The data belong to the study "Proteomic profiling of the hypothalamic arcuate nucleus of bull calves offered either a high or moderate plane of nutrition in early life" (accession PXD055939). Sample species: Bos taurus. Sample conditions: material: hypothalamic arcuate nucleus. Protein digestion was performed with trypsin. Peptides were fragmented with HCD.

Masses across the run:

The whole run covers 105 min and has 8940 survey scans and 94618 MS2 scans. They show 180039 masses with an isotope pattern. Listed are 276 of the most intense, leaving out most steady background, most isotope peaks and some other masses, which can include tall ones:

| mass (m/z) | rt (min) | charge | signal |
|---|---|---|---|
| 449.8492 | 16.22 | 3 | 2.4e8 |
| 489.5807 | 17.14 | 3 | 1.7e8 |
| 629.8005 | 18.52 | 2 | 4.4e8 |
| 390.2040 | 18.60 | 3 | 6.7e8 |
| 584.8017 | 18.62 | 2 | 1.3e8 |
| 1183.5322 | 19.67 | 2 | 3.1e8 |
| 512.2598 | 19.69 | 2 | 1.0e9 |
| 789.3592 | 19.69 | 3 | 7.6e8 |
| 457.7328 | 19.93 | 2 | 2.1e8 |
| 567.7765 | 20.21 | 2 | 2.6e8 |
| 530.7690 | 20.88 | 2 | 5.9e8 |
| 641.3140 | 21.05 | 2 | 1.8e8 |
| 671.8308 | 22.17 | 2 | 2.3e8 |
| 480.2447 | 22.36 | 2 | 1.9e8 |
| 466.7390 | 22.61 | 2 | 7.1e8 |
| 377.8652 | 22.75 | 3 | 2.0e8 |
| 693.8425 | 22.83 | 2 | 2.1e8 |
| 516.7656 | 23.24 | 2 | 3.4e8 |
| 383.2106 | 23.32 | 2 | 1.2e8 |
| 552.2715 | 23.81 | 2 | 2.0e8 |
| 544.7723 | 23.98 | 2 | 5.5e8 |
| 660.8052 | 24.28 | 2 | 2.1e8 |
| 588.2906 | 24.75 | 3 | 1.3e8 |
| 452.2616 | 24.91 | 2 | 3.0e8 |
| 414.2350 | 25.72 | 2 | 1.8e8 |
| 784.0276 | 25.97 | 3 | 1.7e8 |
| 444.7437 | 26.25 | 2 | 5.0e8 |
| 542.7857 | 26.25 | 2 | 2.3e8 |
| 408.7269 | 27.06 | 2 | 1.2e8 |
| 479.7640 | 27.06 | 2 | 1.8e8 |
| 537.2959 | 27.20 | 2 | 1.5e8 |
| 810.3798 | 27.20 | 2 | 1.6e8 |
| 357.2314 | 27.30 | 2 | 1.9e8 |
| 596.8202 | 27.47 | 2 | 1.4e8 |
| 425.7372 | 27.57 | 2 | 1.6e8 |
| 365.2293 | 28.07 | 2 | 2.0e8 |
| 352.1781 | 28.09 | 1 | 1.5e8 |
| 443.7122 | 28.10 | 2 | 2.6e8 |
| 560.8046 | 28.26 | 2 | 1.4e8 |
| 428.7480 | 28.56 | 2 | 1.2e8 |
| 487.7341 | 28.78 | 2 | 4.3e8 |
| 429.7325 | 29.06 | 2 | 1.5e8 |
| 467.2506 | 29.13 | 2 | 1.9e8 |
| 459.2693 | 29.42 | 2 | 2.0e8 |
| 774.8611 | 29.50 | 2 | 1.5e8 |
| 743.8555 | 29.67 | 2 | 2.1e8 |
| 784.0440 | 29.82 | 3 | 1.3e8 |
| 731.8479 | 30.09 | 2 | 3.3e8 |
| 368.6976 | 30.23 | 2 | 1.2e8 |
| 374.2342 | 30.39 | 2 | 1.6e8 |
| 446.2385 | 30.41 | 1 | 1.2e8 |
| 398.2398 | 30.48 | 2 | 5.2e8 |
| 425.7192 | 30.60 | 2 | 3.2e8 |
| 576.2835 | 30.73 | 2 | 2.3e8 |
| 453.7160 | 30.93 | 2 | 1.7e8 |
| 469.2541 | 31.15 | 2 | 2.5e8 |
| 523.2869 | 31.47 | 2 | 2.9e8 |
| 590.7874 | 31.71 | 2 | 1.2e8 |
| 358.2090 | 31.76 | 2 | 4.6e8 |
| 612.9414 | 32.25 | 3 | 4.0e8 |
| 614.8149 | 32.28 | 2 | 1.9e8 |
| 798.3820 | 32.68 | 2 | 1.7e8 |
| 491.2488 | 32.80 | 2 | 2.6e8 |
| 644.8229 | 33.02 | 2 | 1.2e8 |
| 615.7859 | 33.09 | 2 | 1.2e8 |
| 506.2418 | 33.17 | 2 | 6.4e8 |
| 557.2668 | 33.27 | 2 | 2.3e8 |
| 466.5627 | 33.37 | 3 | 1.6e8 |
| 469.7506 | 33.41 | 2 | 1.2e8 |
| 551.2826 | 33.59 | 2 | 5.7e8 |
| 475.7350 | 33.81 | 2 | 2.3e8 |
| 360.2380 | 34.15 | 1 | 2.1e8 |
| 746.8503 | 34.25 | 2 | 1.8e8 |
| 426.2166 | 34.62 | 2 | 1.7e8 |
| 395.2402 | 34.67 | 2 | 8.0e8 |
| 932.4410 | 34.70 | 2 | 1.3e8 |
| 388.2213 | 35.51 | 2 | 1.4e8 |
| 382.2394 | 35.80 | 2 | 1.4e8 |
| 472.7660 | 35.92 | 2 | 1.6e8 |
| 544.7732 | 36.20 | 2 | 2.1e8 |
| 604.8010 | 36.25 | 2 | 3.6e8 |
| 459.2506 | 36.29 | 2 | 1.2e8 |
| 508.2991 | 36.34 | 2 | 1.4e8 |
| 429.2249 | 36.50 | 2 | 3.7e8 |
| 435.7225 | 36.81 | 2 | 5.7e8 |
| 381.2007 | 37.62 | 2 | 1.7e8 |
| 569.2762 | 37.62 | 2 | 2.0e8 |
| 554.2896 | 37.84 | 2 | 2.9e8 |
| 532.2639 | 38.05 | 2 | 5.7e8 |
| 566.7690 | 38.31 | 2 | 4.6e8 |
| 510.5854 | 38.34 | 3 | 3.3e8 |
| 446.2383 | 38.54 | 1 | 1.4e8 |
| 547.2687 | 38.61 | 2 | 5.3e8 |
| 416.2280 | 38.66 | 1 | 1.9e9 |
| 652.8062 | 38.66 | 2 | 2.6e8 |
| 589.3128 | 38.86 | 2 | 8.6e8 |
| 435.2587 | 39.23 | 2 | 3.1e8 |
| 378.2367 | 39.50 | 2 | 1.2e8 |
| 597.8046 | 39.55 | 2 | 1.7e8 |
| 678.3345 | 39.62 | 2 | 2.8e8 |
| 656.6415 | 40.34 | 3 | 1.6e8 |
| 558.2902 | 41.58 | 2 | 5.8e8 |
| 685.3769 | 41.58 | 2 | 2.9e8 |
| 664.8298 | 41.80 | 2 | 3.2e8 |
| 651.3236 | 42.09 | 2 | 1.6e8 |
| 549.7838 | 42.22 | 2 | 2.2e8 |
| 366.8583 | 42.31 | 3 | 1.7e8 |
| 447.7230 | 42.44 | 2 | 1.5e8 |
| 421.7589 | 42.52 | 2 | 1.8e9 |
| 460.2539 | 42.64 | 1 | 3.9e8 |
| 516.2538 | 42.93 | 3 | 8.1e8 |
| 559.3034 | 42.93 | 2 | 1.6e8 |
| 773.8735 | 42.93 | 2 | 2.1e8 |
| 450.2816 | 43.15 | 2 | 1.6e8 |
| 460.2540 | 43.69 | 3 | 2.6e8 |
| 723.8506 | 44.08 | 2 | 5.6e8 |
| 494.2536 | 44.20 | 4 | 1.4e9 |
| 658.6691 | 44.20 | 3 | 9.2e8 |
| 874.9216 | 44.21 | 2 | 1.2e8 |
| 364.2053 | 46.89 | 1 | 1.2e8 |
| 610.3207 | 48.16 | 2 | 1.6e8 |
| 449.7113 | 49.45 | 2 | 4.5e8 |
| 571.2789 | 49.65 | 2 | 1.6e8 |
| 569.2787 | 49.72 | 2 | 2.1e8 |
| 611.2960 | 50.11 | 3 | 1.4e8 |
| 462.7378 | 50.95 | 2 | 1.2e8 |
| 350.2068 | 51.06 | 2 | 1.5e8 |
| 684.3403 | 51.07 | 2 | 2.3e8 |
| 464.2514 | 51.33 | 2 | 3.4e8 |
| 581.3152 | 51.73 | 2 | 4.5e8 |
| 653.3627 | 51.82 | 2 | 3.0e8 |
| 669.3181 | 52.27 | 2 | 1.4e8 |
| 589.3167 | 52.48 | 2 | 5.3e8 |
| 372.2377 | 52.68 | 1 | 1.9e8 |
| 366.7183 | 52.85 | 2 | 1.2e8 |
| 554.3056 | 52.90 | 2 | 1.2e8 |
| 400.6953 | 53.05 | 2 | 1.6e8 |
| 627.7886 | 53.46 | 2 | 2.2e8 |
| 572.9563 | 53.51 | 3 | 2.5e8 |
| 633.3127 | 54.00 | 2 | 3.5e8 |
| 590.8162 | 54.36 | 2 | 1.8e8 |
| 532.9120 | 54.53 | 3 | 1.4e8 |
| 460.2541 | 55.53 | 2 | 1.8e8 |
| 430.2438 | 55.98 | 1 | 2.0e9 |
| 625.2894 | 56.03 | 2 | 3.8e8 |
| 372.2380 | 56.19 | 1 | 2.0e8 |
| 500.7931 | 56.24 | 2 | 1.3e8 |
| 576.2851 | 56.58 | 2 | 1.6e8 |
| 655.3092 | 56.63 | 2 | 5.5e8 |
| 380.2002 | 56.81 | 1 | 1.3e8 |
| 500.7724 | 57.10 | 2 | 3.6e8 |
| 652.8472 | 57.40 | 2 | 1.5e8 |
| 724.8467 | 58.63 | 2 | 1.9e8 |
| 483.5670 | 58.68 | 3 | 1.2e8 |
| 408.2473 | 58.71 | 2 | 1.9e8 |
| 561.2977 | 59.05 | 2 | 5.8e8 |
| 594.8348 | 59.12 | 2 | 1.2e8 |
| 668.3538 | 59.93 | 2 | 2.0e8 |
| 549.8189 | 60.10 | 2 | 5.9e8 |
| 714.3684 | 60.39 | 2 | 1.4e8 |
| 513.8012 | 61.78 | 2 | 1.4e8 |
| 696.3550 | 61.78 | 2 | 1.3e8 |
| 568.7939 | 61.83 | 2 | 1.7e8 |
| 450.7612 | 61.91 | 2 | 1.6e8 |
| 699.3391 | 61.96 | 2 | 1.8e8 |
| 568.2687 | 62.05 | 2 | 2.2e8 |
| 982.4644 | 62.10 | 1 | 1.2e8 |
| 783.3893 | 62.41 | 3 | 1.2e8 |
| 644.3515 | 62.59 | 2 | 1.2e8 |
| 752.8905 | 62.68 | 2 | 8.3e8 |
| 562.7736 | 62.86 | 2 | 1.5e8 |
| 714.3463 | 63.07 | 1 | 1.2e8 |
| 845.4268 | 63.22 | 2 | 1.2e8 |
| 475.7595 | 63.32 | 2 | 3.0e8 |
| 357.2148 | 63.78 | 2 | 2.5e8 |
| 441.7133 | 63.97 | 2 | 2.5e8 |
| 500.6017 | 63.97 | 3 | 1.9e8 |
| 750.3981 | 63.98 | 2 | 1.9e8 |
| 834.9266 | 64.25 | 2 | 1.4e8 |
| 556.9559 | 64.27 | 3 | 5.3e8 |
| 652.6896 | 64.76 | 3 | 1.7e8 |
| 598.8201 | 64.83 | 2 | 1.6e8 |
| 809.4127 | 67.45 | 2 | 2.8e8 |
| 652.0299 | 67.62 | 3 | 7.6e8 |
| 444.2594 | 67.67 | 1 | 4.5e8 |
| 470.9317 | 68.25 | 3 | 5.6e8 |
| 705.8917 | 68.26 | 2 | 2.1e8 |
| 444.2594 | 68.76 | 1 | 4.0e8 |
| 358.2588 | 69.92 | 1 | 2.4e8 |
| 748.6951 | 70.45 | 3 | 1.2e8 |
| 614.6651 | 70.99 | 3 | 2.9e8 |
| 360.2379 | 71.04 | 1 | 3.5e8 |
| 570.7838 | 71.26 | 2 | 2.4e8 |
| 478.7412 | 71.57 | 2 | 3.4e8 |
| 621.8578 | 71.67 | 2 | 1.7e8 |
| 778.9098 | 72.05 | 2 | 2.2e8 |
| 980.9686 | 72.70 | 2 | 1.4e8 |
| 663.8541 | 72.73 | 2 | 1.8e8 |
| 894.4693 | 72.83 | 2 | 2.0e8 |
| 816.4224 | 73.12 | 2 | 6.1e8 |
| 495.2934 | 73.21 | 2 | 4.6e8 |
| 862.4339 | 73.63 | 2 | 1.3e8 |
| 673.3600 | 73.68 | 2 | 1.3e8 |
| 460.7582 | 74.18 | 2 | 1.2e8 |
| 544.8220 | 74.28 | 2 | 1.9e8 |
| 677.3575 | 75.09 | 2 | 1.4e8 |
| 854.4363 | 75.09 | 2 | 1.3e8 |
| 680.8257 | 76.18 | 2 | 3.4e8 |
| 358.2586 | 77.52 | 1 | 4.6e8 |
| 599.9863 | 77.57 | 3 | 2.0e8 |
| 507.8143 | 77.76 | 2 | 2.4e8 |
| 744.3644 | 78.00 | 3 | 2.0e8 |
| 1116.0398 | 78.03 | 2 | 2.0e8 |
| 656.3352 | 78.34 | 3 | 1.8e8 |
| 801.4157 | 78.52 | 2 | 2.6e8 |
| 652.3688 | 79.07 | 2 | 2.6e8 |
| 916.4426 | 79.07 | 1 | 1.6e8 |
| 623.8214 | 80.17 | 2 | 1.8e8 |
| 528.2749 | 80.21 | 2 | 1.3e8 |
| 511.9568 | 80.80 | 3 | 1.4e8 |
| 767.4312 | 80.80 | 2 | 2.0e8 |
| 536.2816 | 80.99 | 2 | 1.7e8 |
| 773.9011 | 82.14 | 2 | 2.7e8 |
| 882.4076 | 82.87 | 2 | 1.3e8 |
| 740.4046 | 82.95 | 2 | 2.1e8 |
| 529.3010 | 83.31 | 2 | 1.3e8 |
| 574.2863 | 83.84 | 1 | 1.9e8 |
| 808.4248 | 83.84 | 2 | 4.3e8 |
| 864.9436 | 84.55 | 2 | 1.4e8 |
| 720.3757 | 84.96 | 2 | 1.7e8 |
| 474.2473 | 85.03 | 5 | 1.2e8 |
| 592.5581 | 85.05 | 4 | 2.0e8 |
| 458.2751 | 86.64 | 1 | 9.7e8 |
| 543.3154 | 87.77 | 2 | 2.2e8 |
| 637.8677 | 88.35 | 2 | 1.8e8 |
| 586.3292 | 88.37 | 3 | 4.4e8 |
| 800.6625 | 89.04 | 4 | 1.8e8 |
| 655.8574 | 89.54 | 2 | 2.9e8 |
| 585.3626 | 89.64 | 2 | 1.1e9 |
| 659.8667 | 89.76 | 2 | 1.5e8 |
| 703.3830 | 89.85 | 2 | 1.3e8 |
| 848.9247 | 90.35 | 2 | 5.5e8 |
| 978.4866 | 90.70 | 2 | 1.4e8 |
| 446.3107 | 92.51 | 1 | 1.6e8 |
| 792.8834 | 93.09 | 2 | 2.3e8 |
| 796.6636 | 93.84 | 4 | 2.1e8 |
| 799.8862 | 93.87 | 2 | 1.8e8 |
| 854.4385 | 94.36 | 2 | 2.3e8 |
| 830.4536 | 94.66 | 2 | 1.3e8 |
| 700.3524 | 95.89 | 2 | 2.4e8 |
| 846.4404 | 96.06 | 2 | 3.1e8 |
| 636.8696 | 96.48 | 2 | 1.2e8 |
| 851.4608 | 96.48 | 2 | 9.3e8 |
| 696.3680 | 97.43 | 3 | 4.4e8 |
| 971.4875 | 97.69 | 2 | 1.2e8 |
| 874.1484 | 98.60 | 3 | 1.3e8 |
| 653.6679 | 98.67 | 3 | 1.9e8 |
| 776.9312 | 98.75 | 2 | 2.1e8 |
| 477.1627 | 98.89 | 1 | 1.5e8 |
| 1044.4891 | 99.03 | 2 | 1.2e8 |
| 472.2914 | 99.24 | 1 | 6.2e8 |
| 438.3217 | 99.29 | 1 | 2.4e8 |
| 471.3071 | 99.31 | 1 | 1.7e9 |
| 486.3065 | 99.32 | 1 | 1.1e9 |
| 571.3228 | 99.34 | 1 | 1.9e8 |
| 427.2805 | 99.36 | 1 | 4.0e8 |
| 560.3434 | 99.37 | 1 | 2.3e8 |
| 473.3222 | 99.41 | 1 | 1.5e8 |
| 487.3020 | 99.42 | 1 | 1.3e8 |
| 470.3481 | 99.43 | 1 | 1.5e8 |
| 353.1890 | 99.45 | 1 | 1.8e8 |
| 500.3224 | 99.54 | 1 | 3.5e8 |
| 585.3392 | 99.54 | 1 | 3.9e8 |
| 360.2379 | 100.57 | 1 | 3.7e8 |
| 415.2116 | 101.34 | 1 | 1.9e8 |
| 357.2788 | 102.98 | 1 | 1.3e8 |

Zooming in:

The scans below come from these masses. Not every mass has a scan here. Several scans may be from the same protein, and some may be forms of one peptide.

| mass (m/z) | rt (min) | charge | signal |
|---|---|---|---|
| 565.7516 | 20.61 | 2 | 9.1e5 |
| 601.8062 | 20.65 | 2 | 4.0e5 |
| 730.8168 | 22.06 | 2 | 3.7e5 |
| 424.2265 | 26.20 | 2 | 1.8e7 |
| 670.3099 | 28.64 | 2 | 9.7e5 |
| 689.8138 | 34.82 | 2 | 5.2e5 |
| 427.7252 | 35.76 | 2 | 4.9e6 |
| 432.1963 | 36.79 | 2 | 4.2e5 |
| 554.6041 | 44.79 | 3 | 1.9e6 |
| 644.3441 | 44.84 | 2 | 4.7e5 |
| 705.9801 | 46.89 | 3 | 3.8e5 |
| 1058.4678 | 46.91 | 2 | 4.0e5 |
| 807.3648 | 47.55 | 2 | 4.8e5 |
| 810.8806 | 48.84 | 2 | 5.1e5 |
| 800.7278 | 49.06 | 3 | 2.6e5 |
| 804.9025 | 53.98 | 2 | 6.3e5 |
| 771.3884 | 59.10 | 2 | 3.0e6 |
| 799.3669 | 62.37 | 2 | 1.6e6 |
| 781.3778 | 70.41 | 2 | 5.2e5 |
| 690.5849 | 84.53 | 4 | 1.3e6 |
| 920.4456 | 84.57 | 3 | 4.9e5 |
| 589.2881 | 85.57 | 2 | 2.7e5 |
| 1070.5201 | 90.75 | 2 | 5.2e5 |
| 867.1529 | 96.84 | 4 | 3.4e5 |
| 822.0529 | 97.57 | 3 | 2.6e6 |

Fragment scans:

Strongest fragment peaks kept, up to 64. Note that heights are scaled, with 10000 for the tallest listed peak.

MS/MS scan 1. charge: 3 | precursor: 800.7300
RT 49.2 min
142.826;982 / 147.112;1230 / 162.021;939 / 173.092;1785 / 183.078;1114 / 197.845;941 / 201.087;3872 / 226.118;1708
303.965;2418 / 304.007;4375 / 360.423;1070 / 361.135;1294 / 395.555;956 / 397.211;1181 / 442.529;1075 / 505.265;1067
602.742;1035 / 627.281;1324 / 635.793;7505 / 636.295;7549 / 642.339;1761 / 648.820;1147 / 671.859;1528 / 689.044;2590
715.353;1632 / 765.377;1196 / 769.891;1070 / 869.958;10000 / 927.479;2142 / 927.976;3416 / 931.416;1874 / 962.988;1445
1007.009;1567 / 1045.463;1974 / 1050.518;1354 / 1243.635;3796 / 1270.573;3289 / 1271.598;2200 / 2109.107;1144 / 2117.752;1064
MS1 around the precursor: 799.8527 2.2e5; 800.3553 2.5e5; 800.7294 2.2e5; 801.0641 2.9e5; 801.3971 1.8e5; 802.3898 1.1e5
Labelled peaks: 147.11 -> y1+, 173.09 -> a2+, 183.08 -> b2-H2O+, 201.09 -> b2+, 361.14 -> int. SSAD, 505.27 -> y10++, 642.34 -> y6+, 671.86 -> y13++, 869.96 -> y17++, 927.48 -> y18++, 927.98 -> y18++ M+1, 962.99 -> y19++, 1243.64 -> y12+
Potential peptides:
- AETSSADPAEVVPHPQAAPPTAEK (0.90)
From: A-kinase anchoring protein 13 (AKAP13, A0A3Q1MRE3)

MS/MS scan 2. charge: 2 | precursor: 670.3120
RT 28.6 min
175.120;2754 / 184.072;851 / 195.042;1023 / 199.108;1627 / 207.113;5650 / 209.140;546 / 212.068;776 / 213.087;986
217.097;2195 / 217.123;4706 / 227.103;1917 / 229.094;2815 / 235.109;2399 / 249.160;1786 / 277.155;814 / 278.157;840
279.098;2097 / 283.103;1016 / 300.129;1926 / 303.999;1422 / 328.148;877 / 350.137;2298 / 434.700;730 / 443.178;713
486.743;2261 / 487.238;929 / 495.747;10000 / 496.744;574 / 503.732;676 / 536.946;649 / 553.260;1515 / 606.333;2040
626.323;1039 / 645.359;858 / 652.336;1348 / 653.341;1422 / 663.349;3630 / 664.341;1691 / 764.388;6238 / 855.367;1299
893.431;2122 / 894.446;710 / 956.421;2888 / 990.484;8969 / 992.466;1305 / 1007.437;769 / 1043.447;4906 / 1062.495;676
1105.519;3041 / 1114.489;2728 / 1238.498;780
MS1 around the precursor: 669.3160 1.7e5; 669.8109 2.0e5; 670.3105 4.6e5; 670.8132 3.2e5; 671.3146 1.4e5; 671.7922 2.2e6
Labelled peaks: 175.12 -> y1+, 199.11 -> int. PE-CO, 207.11 -> a2+, 213.09 -> int. DP, 217.10 -> b2-H2O+, 227.10 -> int. PE, 235.11 -> b2+, 279.10 -> int. YD, 328.15 -> int. PET, 350.14 -> b3+, 443.18 -> int. DPET, 486.74 -> y10-H2O++, 487.24 -> y10-NH3++, 495.75 -> y10++, 553.26 -> y11++, 663.35 -> y7+, 764.39 -> y8+, 893.43 -> y9+, 990.48 -> y10+, 1105.52 -> y11+
Potential peptides:
- AYDPETGSSSGIR (0.99)
From: Desmocollin-2 (DSC2, P33545)

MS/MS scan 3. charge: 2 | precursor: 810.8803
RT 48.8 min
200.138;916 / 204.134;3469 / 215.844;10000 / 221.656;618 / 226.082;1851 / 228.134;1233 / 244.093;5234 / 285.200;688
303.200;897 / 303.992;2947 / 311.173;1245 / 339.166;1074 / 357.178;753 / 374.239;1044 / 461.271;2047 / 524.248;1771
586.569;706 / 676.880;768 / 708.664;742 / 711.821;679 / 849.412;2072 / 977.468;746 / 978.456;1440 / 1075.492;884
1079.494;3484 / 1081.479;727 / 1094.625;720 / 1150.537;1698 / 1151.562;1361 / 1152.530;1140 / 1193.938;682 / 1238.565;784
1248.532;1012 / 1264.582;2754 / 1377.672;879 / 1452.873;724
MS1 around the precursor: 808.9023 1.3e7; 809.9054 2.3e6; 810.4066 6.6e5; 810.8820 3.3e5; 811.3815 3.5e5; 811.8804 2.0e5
Labelled peaks: 200.14 -> int. NI-CO, 204.13 -> y2+, 226.08 -> b2-H2O+, 228.13 -> int. NI, 244.09 -> b2+, 303.20 -> y3+, 339.17 -> b3-H2O+, 357.18 -> b3+, 374.24 -> y4+, 461.27 -> y5+, 524.25 -> b5-H2O+, 849.41 -> y8+, 978.46 -> y9+, 1079.49 -> y10+, 1150.54 -> y11+, 1264.58 -> y12+, 1377.67 -> y13+
Potential peptides:
- ENINATEN[Deamidated]C[Carbamidomethyl]ISAVGK (0.95)
From: Importin 5 (IPO5, A0ABI0P597)

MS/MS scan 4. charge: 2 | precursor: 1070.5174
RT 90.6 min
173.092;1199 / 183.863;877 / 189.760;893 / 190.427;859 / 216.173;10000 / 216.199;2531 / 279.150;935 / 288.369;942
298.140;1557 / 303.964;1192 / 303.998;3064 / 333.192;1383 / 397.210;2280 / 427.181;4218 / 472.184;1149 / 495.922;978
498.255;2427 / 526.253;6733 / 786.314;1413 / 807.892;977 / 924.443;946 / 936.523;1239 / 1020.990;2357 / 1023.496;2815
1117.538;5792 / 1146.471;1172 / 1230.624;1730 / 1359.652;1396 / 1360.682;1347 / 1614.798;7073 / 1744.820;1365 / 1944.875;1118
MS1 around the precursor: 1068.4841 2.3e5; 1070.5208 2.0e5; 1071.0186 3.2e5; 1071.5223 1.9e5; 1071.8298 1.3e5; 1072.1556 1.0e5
Labelled peaks: 298.14 -> int. PAE, 333.19 -> y2+, 397.21 -> b4+, 427.18 -> int. PAEE, 472.18 -> int. PMNE, 498.26 -> a5+, 526.25 -> b5+, 807.89 -> y14++, 1020.99 -> y18++, 1023.50 -> b10+, 1117.54 -> y9+, 1230.62 -> y10+, 1359.65 -> y11+, 1614.80 -> y14+
Potential peptides:
- VPAEEPASELPMNEIEAWK (0.90)
From: 5'-3' exonuclease PLD3 (PLD3, Q2KJJ8)

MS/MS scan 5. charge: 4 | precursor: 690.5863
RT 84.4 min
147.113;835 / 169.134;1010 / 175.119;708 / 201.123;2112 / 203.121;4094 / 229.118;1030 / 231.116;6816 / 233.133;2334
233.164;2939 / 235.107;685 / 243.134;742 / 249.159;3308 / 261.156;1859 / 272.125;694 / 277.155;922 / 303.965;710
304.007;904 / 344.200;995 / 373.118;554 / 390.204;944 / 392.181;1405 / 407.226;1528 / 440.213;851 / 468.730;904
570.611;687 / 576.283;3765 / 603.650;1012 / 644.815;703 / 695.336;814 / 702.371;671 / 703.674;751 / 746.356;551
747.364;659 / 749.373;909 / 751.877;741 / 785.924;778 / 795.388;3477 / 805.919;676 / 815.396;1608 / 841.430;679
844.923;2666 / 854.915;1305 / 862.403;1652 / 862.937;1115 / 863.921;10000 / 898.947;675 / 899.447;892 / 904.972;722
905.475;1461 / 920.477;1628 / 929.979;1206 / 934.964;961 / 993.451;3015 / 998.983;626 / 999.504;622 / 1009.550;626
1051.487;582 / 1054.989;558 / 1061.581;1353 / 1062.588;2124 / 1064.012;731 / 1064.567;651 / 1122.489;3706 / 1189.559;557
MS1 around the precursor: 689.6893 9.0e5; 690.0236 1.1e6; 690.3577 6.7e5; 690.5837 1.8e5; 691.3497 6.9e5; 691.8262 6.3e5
Labelled peaks: 147.11 -> y1+, 249.16 -> a2+, 277.16 -> b2+, 392.18 -> b3+, 841.43 -> y15++, 898.95 -> y16++, 899.45 -> y16++ M+1, 998.98 -> y18++, 1054.99 -> y19-NH3++
Potential peptides:
- YLDLEEEADTTHAFDLGQNHSILK (0.90)
From: BAG family molecular chaperone regulator 5 (BAG5, Q2TA08)

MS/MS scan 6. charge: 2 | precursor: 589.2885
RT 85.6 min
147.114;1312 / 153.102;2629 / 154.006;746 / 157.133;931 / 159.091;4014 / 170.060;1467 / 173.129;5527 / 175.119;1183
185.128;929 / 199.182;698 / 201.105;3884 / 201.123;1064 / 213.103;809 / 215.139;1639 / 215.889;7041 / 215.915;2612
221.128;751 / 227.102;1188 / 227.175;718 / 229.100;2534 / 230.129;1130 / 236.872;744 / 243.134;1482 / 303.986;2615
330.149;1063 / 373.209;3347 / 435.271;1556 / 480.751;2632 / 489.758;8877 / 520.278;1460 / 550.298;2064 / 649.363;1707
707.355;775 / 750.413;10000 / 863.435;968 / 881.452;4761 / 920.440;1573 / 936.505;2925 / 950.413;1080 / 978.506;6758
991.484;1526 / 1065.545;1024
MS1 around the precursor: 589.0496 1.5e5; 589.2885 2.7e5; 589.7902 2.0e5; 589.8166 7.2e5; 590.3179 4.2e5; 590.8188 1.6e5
Labelled peaks: 147.11 -> y1+, 159.09 -> imm(W), 230.13 -> a2+, 373.21 -> y3+, 520.28 -> y4+, 920.44 -> y7+, 991.48 -> y8+
Potential peptides:
- WADVWFPEK (0.90)
From: Putative helicase MOV-10 (MOV10, Q0V8H6)
Probable co-eluting peptide: SIPMTVDFIR, 2+, precursor 589.82. Ions: 175.12 -> y1+, 201.12 -> b2+, 435.27 -> y3+, 550.30 -> y4+, 750.41 -> y6+, 881.45 -> y7+, 978.51 -> y8+

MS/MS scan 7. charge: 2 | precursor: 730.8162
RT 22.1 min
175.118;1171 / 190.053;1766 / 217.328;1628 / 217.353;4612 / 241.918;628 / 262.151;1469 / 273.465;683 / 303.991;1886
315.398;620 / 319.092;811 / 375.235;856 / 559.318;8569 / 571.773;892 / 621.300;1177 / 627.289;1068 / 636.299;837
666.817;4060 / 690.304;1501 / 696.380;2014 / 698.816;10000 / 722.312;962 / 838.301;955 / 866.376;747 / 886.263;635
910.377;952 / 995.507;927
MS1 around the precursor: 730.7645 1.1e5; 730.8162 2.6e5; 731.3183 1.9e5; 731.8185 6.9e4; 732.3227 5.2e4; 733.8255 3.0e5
Labelled peaks: 175.12 -> y1+, 190.05 -> b1+, 262.15 -> y2+, 319.09 -> b2+, 375.24 -> y3+, 559.32 -> y5+, 571.77 -> y10++, 627.29 -> y11-H2O++, 636.30 -> y11++, 696.38 -> y6+, 698.82 -> precursor-CH4SO++, 722.31 -> precursor-NH3++, 995.51 -> y9+
Potential peptides:
- [Acetyl]-M[Oxidation]EM[Oxidation]GNQHPSISR (0.99)
From: BAG family molecular chaperone regulator 5 (BAG5, Q2TA08)

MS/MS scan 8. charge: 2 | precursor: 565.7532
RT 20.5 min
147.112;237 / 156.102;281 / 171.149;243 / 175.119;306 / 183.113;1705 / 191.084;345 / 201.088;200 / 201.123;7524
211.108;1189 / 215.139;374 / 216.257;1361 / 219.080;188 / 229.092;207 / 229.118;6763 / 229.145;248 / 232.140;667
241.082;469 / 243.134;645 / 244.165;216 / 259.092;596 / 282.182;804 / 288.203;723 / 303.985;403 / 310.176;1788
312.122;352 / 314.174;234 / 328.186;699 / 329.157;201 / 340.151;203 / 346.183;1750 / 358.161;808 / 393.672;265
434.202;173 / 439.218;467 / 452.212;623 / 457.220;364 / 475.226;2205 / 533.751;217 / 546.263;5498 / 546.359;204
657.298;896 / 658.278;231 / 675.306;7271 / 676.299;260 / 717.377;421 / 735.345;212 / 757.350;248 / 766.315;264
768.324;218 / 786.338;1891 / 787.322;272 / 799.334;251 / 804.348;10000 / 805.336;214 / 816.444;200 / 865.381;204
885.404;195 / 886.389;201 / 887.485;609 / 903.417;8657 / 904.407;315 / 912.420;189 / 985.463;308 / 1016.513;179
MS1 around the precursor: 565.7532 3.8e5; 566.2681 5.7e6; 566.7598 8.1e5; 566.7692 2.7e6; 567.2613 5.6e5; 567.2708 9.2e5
Labelled peaks: 147.11 -> y1+, 191.08 -> a2+, 219.08 -> b2+, 310.18 -> y2+, 533.75 -> precursor-CH4SO++, 799.33 -> y6+, 912.42 -> y7+
Potential peptides:
- M[Oxidation]ALNM[Oxidation]NNYK (0.90)
From: Nebulette (NEBL, A0ABI0P4X0)
Probable co-eluting peptide: EVVEEAENGR, 2+, precursor 566.27. Ions: 175.12 -> y1+, 229.12 -> b2+, 232.14 -> y2+, 328.19 -> b3+, 346.18 -> y3+, 475.23 -> y4+, 546.26 -> y5+, 675.31 -> y6+, 804.35 -> y7+, 903.42 -> y8+

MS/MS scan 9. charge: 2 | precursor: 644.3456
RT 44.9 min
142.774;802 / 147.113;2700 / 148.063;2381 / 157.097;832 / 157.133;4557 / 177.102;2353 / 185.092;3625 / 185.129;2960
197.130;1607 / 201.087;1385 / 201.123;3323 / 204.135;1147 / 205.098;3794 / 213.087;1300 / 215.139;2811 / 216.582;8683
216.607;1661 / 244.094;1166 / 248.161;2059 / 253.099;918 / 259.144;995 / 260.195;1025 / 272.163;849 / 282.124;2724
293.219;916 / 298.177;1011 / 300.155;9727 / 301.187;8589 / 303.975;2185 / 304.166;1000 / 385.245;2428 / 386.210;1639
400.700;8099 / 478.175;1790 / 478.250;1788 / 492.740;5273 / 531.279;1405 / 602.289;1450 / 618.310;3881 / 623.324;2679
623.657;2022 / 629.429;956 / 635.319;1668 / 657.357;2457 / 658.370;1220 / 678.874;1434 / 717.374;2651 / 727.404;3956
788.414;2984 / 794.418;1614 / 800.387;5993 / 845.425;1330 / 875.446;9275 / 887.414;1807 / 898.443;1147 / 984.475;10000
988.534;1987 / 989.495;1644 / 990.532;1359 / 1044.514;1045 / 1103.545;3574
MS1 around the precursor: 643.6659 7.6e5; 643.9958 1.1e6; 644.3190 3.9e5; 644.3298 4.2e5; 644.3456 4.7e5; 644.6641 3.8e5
Labelled peaks: 147.11 -> y1+, 157.13 -> a2+, 185.13 -> b2+, 204.14 -> y2+, 272.16 -> a3+, 300.16 -> b3+, 301.19 -> y3+, 531.28 -> y5+, 618.31 -> y6+, 717.37 -> y7+, 788.41 -> y8+, 875.45 -> y9+, 988.53 -> y10+, 1103.55 -> y11+
Potential peptides:
- LADISAVSTEPGK (0.99)
From: Pleckstrin homology domain-containing family M member 2 (PLEKHM2, F1MRW6)

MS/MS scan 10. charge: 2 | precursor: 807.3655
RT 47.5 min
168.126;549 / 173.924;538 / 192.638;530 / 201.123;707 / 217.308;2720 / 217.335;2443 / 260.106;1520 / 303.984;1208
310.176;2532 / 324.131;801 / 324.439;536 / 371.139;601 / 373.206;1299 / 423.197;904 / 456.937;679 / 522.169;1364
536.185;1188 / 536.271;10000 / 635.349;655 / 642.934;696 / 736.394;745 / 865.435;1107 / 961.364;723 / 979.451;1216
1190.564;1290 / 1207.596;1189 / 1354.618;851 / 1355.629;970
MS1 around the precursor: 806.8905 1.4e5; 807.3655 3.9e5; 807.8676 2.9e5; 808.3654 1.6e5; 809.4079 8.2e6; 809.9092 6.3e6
Labelled peaks: 201.12 -> int. TV, 260.11 -> b2+, 310.18 -> y2+, 522.17 -> b4+, 536.19 -> int. C[Carbamidomethyl]M[Oxidation]DL, 536.27 -> y4+, 635.35 -> y5+, 736.39 -> y6+, 865.44 -> y7+, 961.36 -> b8-H2O+, 1190.56 -> y10-NH3+, 1207.60 -> y10+, 1354.62 -> y11+, 1355.63 -> y11+ M+1
Potential peptides:
- VC[Carbamidomethyl]M[Oxidation]DLNETVPEYK (0.99)
From: Guanine deaminase (GDA, A0AAA9S969)

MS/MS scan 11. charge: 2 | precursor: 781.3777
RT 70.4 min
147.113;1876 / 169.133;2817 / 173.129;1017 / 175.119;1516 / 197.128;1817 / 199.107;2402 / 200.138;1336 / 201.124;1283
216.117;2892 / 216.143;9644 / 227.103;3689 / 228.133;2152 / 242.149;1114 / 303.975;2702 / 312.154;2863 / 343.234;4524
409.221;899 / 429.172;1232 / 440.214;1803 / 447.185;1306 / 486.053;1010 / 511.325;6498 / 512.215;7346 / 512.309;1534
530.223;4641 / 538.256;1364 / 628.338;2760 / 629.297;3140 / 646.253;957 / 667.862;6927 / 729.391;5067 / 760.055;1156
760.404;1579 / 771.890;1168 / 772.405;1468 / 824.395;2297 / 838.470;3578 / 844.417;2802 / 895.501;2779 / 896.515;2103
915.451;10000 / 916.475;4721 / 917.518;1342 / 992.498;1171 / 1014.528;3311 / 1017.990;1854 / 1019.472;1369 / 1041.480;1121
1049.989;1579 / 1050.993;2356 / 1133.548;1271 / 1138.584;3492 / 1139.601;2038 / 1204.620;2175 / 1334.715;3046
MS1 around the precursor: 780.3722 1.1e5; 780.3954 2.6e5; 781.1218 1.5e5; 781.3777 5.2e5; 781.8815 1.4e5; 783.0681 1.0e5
Labelled peaks: 175.12 -> y1+, 429.17 -> b4-H2O+, 447.19 -> b4+, 530.22 -> b5-H2O+, 628.34 -> y5+, 629.30 -> b6-H2O+, 729.39 -> y6+, 844.42 -> y7+, 915.45 -> y8+, 1014.53 -> y9+
Potential peptides:
- [Gln->pyro-Glu]-QSFTTVADTPENLR (0.99)
From: Nebulette (NEBL, A0ABI0P4X0)

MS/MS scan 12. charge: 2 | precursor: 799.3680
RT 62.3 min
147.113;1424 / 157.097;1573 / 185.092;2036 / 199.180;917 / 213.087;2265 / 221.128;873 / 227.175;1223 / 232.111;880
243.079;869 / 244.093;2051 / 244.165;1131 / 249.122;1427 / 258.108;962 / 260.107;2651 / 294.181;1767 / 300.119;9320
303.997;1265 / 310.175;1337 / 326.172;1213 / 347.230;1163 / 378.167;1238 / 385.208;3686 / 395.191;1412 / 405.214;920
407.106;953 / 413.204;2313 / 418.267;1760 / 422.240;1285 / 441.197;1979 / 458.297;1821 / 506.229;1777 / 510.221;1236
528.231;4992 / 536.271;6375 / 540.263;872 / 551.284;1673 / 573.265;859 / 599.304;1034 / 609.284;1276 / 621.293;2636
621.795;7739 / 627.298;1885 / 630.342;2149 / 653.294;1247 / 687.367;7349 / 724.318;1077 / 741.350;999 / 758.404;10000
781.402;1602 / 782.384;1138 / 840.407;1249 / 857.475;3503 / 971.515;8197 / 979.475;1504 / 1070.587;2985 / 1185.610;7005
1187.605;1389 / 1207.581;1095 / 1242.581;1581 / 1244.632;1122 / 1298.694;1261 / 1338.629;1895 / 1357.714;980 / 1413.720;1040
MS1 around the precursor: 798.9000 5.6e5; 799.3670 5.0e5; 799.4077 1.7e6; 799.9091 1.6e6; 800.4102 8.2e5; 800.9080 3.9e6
Relative to scan 10, the neutral mass is about 15.99 Da lighter. Shared peaks include scan 10's b2+, y2+, y4+ and y10+. Shifted by that mass: that scan's y11+ to 1338.63.
Labelled peaks: 147.11 -> y1+, 232.11 -> a2+, 260.11 -> b2+, 310.18 -> y2+, 536.27 -> y4+, 979.48 -> y8+, 1207.58 -> y10+, 1338.63 -> y11+
Potential peptides:
- VC[Carbamidomethyl]MDLNETVPEYK (0.90)
From: Guanine deaminase (GDA, A0AAA9S969)

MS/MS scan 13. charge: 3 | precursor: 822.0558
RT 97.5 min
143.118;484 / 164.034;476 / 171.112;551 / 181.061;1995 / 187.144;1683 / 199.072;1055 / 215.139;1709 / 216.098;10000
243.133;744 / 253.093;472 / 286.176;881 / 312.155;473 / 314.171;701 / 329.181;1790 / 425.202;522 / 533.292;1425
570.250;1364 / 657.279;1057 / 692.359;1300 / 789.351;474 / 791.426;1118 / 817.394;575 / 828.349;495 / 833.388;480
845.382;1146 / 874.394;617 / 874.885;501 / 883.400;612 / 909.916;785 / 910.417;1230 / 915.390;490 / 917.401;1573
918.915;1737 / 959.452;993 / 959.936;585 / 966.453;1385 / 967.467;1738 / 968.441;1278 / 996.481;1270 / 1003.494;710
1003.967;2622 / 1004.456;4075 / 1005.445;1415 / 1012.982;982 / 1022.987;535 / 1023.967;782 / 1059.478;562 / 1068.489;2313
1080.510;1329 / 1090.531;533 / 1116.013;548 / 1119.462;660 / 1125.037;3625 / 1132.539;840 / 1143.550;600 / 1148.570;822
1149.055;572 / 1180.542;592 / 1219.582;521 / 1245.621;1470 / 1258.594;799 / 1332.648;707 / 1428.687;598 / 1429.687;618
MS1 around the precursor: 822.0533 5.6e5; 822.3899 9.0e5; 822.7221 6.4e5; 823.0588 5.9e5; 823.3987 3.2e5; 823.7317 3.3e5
Labelled peaks: 143.12 -> int. AV-CO, 171.11 -> int. AV, 199.07 -> b2-NH3+, 215.14 -> int. LE-CO, 216.10 -> b2+, 243.13 -> int. LE, 253.09 -> int. HD, 312.16 -> b3-NH3+, 314.17 -> int. LEA, 329.18 -> b3+, 570.25 -> y5+, 657.28 -> y6+, 845.38 -> y14++, 909.92 -> y15-H2O++, 910.42 -> y15-H2O++ M+1, 917.40 -> y8+, 918.92 -> y15++, 959.45 -> y16-H2O++, 959.94 -> y16-NH3++, 968.44 -> y16++, 1003.97 -> y17++, 1059.48 -> y18-H2O++, 1068.49 -> y18++, 1116.01 -> y19-H2O++, 1119.46 -> y10+, 1125.04 -> y19++, 1180.54 -> y20-NH3++
Potential peptides:
- SQLEAVFLRDWDSPYSHDLDA (0.99)
From: 5'-3' exonuclease PLD3 (PLD3, Q2KJJ8)

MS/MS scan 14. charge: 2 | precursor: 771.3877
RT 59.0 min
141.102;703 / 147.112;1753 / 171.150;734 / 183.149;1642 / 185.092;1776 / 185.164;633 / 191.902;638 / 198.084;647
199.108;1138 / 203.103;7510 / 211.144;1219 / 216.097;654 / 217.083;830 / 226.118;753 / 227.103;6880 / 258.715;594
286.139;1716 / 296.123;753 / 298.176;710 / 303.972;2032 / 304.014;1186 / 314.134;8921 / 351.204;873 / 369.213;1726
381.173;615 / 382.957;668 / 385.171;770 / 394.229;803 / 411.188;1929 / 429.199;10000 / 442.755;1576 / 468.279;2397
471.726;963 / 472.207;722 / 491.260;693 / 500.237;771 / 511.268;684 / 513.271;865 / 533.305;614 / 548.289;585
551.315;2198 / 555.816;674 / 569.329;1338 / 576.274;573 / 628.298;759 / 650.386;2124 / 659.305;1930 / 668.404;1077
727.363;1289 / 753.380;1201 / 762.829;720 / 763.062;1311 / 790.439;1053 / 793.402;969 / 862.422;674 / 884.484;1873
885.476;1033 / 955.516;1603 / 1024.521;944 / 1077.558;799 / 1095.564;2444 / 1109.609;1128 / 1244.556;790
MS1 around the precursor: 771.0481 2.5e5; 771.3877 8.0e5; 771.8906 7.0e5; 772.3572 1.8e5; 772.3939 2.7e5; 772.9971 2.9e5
Labelled peaks: 183.15 -> a2+, 185.09 -> y2-H2O+, 199.11 -> int. PE-CO, 203.10 -> y2+, 211.14 -> b2+, 217.08 -> int. TD, 227.10 -> int. PE, 298.18 -> b3+, 314.13 -> y3-H2O+, 351.20 -> b4-H2O+, 369.21 -> b4+, 385.17 -> int. SAPE, 411.19 -> y4-H2O+, 429.20 -> y4+, 468.28 -> b5+, 500.24 -> y5+, 551.32 -> b6-H2O+, 569.33 -> b6+, 650.39 -> b7-H2O+, 668.40 -> b7+, 884.48 -> b9+, 955.52 -> b10+, 1024.52 -> b11-H2O+, 1095.56 -> b12-H2O+
Potential peptides:
- PISAVTVTDASAPESP (0.99)
From: Golgi reassembly stacking protein 2 (GORASP2, A0A3Q1MS08)

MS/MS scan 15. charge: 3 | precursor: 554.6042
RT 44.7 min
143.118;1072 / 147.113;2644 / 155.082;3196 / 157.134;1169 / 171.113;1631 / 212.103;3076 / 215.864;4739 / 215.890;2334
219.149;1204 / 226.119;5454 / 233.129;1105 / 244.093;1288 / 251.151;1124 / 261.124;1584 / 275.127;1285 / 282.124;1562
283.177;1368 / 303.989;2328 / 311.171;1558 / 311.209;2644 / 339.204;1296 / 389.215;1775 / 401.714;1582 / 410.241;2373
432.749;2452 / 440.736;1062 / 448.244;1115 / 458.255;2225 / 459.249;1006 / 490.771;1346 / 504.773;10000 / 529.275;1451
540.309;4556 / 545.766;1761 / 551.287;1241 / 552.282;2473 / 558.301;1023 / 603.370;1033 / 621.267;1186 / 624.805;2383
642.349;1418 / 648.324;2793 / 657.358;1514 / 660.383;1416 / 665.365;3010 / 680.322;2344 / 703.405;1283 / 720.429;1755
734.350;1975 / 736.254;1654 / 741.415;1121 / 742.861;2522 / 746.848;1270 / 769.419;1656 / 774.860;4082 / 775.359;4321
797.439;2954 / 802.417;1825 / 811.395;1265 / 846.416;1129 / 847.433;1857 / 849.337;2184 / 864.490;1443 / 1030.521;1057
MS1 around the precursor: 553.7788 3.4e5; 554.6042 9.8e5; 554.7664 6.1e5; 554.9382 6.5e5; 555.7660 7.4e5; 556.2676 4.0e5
Labelled peaks: 143.12 -> a2+, 147.11 -> y1+, 171.11 -> b2+, 389.22 -> y3+, 401.71 -> y6++, 458.26 -> y7++, 551.29 -> y9++, 552.28 -> y4+, 624.81 -> y10++, 648.32 -> y5-NH3+, 665.37 -> y5+, 680.32 -> y11-NH3++, 742.86 -> y13-CH4SO++, 774.86 -> y13++, 775.36 -> y13++ M+1, 802.42 -> y6+, 1030.52 -> y8+
Potential peptides:
- LGDQM[Oxidation]ADLHLYNQK (0.99)
From: protein-ribulosamine 3-kinase (FN3K, A0AAA9TNS6)

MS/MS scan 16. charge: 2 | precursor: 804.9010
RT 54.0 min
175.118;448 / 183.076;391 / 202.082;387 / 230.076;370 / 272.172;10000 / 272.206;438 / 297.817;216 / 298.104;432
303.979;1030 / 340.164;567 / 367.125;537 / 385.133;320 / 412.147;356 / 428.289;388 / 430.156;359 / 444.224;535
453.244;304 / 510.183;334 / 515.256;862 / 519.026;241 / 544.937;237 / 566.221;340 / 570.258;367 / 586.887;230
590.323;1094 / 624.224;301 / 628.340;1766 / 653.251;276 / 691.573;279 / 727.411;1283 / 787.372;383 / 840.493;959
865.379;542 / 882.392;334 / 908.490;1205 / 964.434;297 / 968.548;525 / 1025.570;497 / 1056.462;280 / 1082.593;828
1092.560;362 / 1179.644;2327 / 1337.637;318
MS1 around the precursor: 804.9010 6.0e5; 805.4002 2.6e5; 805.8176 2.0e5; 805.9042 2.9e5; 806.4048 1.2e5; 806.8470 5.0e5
Labelled peaks: 175.12 -> y1+, 183.08 -> b2-H2O+, 202.08 -> int. DN-CO, 230.08 -> int. DN, 272.17 -> y2+, 298.10 -> b3-H2O+, 412.15 -> b4-H2O+, 430.16 -> b4+, 444.22 -> y4+, 453.24 -> int. PGGQL, 510.18 -> b5-NH3+, 515.26 -> y5+, 566.22 -> b6-H2O+, 590.32 -> y12++, 624.22 -> b7-NH3+, 628.34 -> y6+, 727.41 -> y7+, 840.49 -> y8+, 882.39 -> b9+, 964.43 -> b10-NH3+, 968.55 -> y9+, 1025.57 -> y10+, 1082.59 -> y11+, 1179.64 -> y12+, 1337.64 -> b14+
Potential peptides:
- EADNPGGQLVLAGDPR (0.99)
From: Putative helicase MOV-10 (MOV10, Q0V8H6)

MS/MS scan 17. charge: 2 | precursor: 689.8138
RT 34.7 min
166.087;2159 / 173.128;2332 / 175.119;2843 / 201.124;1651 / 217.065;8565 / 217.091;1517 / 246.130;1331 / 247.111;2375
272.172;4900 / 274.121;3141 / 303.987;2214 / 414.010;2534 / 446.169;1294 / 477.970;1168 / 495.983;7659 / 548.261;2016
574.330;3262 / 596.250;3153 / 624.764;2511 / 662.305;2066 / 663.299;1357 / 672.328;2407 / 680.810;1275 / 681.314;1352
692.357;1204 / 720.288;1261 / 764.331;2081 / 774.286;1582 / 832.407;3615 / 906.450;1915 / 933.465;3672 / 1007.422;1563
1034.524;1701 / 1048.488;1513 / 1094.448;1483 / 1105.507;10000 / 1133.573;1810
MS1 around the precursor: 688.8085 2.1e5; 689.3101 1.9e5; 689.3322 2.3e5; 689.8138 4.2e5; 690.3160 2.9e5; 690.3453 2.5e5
Labelled peaks: 175.12 -> y1+, 246.13 -> a2+, 274.12 -> b2+, 446.17 -> b4+, 548.26 -> y4+, 624.76 -> y11-NH3++, 662.31 -> y5+, 680.81 -> precursor-H2O++, 681.31 -> precursor-H2O++ M+1, 832.41 -> y7+, 933.47 -> y8+, 1048.49 -> y9+, 1105.51 -> y10+
Potential peptides:
- LC[Carbamidomethyl]GDTGLNNMQR (0.99)
From: Importin 5 (IPO5, A0ABI0P597)

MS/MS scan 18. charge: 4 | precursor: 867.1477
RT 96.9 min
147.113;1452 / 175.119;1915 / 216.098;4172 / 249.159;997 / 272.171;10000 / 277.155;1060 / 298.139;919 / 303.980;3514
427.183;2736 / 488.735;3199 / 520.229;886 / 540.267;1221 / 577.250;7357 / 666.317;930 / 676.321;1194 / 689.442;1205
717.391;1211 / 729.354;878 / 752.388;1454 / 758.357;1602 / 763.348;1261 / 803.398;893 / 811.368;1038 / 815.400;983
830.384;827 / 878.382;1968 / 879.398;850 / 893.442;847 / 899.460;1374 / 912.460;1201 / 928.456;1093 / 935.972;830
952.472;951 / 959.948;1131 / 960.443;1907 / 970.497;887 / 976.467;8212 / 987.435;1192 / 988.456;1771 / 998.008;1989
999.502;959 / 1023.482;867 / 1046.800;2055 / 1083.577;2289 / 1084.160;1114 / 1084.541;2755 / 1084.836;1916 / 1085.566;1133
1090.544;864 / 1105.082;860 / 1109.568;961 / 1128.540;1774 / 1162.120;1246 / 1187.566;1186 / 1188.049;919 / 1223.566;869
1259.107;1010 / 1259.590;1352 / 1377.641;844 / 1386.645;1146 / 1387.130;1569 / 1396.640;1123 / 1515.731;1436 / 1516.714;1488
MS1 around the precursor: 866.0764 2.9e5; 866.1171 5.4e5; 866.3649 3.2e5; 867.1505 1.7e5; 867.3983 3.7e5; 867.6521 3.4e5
Labelled peaks: 175.12 -> y1+, 216.10 -> b2+, 520.23 -> y4+, 577.25 -> y5+, 676.32 -> y6+, 763.35 -> y7+, 878.38 -> y8+, 1084.16 -> y29+++, 1188.05 -> b20++, 1223.57 -> b21++, 1387.13 -> b25-NH3++
Potential peptides:
- SQLEAVFLRDWDSPYSHDLDAAADSVGNAC[Carbamidomethyl]R (0.90)
From: 5'-3' exonuclease PLD3 (PLD3, Q2KJJ8)
Probable co-eluting peptide: LGPDGAAFLQIPAEEIPAYM[Oxidation]SVHR, 3+, precursor 866.78. Ions: 729.35 -> b8+, 970.50 -> b10+, 976.47 -> y8+, 1083.58 -> b11+, 1515.73 -> y13+

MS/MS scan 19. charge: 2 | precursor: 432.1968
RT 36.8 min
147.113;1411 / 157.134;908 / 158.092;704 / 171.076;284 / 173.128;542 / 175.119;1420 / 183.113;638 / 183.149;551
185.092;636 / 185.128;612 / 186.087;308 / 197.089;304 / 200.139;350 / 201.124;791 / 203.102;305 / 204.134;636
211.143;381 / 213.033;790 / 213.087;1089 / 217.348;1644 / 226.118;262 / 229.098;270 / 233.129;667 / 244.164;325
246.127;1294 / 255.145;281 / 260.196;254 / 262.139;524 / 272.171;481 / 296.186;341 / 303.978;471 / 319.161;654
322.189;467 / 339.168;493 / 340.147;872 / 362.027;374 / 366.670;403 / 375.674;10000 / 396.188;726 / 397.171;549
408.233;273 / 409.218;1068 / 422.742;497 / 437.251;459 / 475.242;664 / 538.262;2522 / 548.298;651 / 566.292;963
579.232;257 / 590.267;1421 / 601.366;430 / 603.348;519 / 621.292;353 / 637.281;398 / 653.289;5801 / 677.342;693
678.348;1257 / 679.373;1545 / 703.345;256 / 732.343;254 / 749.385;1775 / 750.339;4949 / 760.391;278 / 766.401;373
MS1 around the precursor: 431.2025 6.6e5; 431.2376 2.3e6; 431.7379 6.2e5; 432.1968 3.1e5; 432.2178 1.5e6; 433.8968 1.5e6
Labelled peaks: none made
Potential peptides: unknown

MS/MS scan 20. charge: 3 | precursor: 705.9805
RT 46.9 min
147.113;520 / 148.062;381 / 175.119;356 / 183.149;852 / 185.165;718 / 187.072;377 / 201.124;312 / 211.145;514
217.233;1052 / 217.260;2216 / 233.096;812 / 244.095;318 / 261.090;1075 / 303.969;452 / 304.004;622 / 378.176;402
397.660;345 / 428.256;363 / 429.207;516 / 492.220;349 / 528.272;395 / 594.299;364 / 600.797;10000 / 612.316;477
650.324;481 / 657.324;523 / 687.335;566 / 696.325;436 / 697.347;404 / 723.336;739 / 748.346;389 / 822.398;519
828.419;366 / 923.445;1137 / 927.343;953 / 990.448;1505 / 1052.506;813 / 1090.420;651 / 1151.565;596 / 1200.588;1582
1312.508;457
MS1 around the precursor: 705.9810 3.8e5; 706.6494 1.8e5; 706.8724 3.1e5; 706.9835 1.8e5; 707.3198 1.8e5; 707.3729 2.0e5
Labelled peaks: 147.11 -> y1+, 378.18 -> y3+, 492.22 -> y4+, 528.27 -> b6+, 657.32 -> b7+, 927.34 -> y7+, 1090.42 -> y8+
Potential peptides:
- VSQAAAELQQYC[Carbamidomethyl]M[Oxidation]QNAC[Carbamidomethyl]K (0.90)
From: Guanine nucleotide-binding protein subunit gamma (GNG10, Q3SZ98)

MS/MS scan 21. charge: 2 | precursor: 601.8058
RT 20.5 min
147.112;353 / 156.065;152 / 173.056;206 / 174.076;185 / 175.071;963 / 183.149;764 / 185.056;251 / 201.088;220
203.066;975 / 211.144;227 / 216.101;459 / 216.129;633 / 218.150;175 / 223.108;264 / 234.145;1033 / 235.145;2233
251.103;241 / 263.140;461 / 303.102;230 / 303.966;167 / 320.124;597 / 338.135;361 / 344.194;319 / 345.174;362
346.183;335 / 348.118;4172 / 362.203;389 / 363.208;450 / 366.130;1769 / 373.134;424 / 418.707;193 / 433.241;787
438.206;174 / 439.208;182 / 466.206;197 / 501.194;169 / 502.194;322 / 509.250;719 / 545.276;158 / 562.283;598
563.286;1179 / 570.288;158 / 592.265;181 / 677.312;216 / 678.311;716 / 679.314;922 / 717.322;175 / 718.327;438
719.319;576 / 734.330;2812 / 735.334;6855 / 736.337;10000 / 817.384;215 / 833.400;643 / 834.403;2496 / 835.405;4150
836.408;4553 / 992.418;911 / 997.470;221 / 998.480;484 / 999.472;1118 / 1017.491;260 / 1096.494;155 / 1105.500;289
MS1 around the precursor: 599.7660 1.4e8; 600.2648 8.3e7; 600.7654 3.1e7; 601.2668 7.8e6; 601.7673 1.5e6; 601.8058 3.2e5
Labelled peaks: 147.11 -> y1+, 175.07 -> a2+, 185.06 -> b2-H2O+, 203.07 -> b2+, 234.15 -> y2+, 338.14 -> a3+, 348.12 -> b3-H2O+, 366.13 -> b3+
Potential peptides:
- SDYVVKYNSK (0.90)
From: dual-specificity kinase (CLK4, E1B9M6)

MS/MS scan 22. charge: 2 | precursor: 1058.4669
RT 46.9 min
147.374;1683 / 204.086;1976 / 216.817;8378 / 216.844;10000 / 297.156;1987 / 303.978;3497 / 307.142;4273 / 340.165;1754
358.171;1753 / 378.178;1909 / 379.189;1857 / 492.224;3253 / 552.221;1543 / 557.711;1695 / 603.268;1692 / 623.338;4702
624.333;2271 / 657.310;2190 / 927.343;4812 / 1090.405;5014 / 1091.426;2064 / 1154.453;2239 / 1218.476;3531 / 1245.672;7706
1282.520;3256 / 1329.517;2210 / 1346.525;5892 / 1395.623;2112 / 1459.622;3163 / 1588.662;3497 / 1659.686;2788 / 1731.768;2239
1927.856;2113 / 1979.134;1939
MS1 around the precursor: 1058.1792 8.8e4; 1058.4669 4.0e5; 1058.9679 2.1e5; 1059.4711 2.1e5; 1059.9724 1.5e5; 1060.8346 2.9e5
Same neutral mass as scan 20, at another charge and at about the same time. The peaks in common include scan 20's b7+, y3+, y4+, y7+ and y8+.
Labelled peaks: 297.16 -> b3-H2O+, 307.14 -> y2+, 358.17 -> int. SQAA, 378.18 -> y3+, 492.22 -> y4+, 657.31 -> b7+, 927.34 -> y7+, 1090.41 -> y8+, 1218.48 -> y9+, 1282.52 -> y10-CH4SO+, 1329.52 -> y10-NH3+, 1346.53 -> y10+, 1459.62 -> y11+, 1588.66 -> y12+, 1659.69 -> y13+
Potential peptides:
- VSQAAAELQQYC[Carbamidomethyl]M[Oxidation]QNAC[Carbamidomethyl]K (0.99)
From: Guanine nucleotide-binding protein subunit gamma (GNG10, Q3SZ98)

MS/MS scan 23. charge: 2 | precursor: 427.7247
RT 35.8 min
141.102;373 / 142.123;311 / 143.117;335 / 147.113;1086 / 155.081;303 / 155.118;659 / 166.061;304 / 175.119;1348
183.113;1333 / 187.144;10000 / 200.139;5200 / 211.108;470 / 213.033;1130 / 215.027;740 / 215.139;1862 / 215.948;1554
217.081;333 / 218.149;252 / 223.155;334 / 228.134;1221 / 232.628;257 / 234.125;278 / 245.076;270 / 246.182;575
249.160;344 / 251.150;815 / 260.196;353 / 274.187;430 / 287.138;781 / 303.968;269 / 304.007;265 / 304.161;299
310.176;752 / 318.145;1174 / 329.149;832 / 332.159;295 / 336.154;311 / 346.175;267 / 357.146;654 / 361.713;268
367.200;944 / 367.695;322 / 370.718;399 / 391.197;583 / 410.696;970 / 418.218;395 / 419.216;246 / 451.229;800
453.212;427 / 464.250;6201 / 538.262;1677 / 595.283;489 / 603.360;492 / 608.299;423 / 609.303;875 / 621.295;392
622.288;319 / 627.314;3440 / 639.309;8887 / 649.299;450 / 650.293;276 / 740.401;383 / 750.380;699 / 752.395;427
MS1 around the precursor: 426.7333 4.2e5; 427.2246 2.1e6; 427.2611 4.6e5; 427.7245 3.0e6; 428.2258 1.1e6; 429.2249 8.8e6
Labelled peaks: 147.11 -> y1+, 200.14 -> a2+, 211.11 -> b2-NH3+, 228.13 -> b2+, 232.63 -> y4++, 310.18 -> y2+, 318.15 -> int. YPG, 367.20 -> y3+, 391.20 -> b3+, 464.25 -> y4+, 627.31 -> y5+, 740.40 -> y6+
Potential peptides:
- NLYPGYK (0.99)
From: Guanine deaminase (GDA, A0AAA9S969)

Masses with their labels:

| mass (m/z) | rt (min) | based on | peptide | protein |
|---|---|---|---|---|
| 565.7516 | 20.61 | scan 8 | M[Oxidation]ALNM[Oxidation]NNYK | NEBL |
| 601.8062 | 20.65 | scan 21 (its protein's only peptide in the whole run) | SDYVVKYNSK | CLK4 (rests on one peptide) |
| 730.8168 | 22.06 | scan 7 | [Acetyl]-M[Oxidation]EM[Oxidation]GNQHPSISR | BAG5 |
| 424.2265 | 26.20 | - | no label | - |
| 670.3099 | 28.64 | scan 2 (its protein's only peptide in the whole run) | AYDPETGSSSGIR | DSC2 (rests on one peptide) |
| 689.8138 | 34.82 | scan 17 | LC[Carbamidomethyl]GDTGLNNMQR | IPO5 |
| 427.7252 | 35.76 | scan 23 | NLYPGYK | GDA |
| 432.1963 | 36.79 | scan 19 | no label | - |
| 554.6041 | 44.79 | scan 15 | LGDQM[Oxidation]ADLHLYNQK | FN3K |
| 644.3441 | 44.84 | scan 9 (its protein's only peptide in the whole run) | LADISAVSTEPGK | PLEKHM2 (rests on one peptide) |
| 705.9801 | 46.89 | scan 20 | VSQAAAELQQYC[Carbamidomethyl]M[Oxidation]QNAC[Carbamidomethyl]K | GNG10 |
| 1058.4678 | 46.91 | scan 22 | VSQAAAELQQYC[Carbamidomethyl]M[Oxidation]QNAC[Carbamidomethyl]K | GNG10 |
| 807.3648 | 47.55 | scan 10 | VC[Carbamidomethyl]M[Oxidation]DLNETVPEYK | GDA |
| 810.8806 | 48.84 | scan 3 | ENINATEN[Deamidated]C[Carbamidomethyl]ISAVGK | IPO5 |
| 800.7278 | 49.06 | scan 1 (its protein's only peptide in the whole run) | AETSSADPAEVVPHPQAAPPTAEK | AKAP13 (rests on one peptide) |
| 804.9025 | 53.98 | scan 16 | EADNPGGQLVLAGDPR | MOV10 |
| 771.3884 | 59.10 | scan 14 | PISAVTVTDASAPESP | GORASP2 |
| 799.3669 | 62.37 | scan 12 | VC[Carbamidomethyl]MDLNETVPEYK | GDA |
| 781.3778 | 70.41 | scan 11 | [Gln->pyro-Glu]-QSFTTVADTPENLR | NEBL |
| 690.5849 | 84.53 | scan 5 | YLDLEEEADTTHAFDLGQNHSILK | BAG5 |
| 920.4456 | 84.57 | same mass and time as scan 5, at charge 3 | YLDLEEEADTTHAFDLGQNHSILK | BAG5 |
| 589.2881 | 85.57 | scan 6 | WADVWFPEK | MOV10 |
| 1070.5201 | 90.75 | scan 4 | VPAEEPASELPMNEIEAWK | PLD3 |
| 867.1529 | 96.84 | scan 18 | SQLEAVFLRDWDSPYSHDLDAAADSVGNAC[Carbamidomethyl]R | PLD3 |
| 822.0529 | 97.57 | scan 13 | SQLEAVFLRDWDSPYSHDLDA | PLD3 |

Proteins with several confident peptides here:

- Scans 3 and 17: 2 peptides of Importin 5 (IPO5, A0ABI0P597). These scans cover residues 265-276 and 964-978 of its 1097 residues.
- Scans 4, 13 and 18: 3 peptides of 5'-3' exonuclease PLD3 (PLD3, Q2KJJ8). These scans cover residues 12-30 and 458-488 of its 490 residues.
- Scans 5 and 7: 2 peptides of BAG family molecular chaperone regulator 5 (BAG5, Q2TA08). These scans cover residues 1-12 and 255-278 of its 447 residues.
- Scans 6 and 16: 2 peptides of Putative helicase MOV-10 (MOV10, Q0V8H6). These scans cover residues 82-90 and 667-682 of its 1003 residues.
- Scans 8 and 11: 2 peptides of Nebulette (NEBL, A0ABI0P4X0). These scans cover residues 37-45 and 60-73 of its 270 residues.
- Scans 10, 12 and 23: 2 peptides of Guanine deaminase (GDA, A0AAA9S969). These scans cover residues 169-181 and 253-259 of its 454 residues.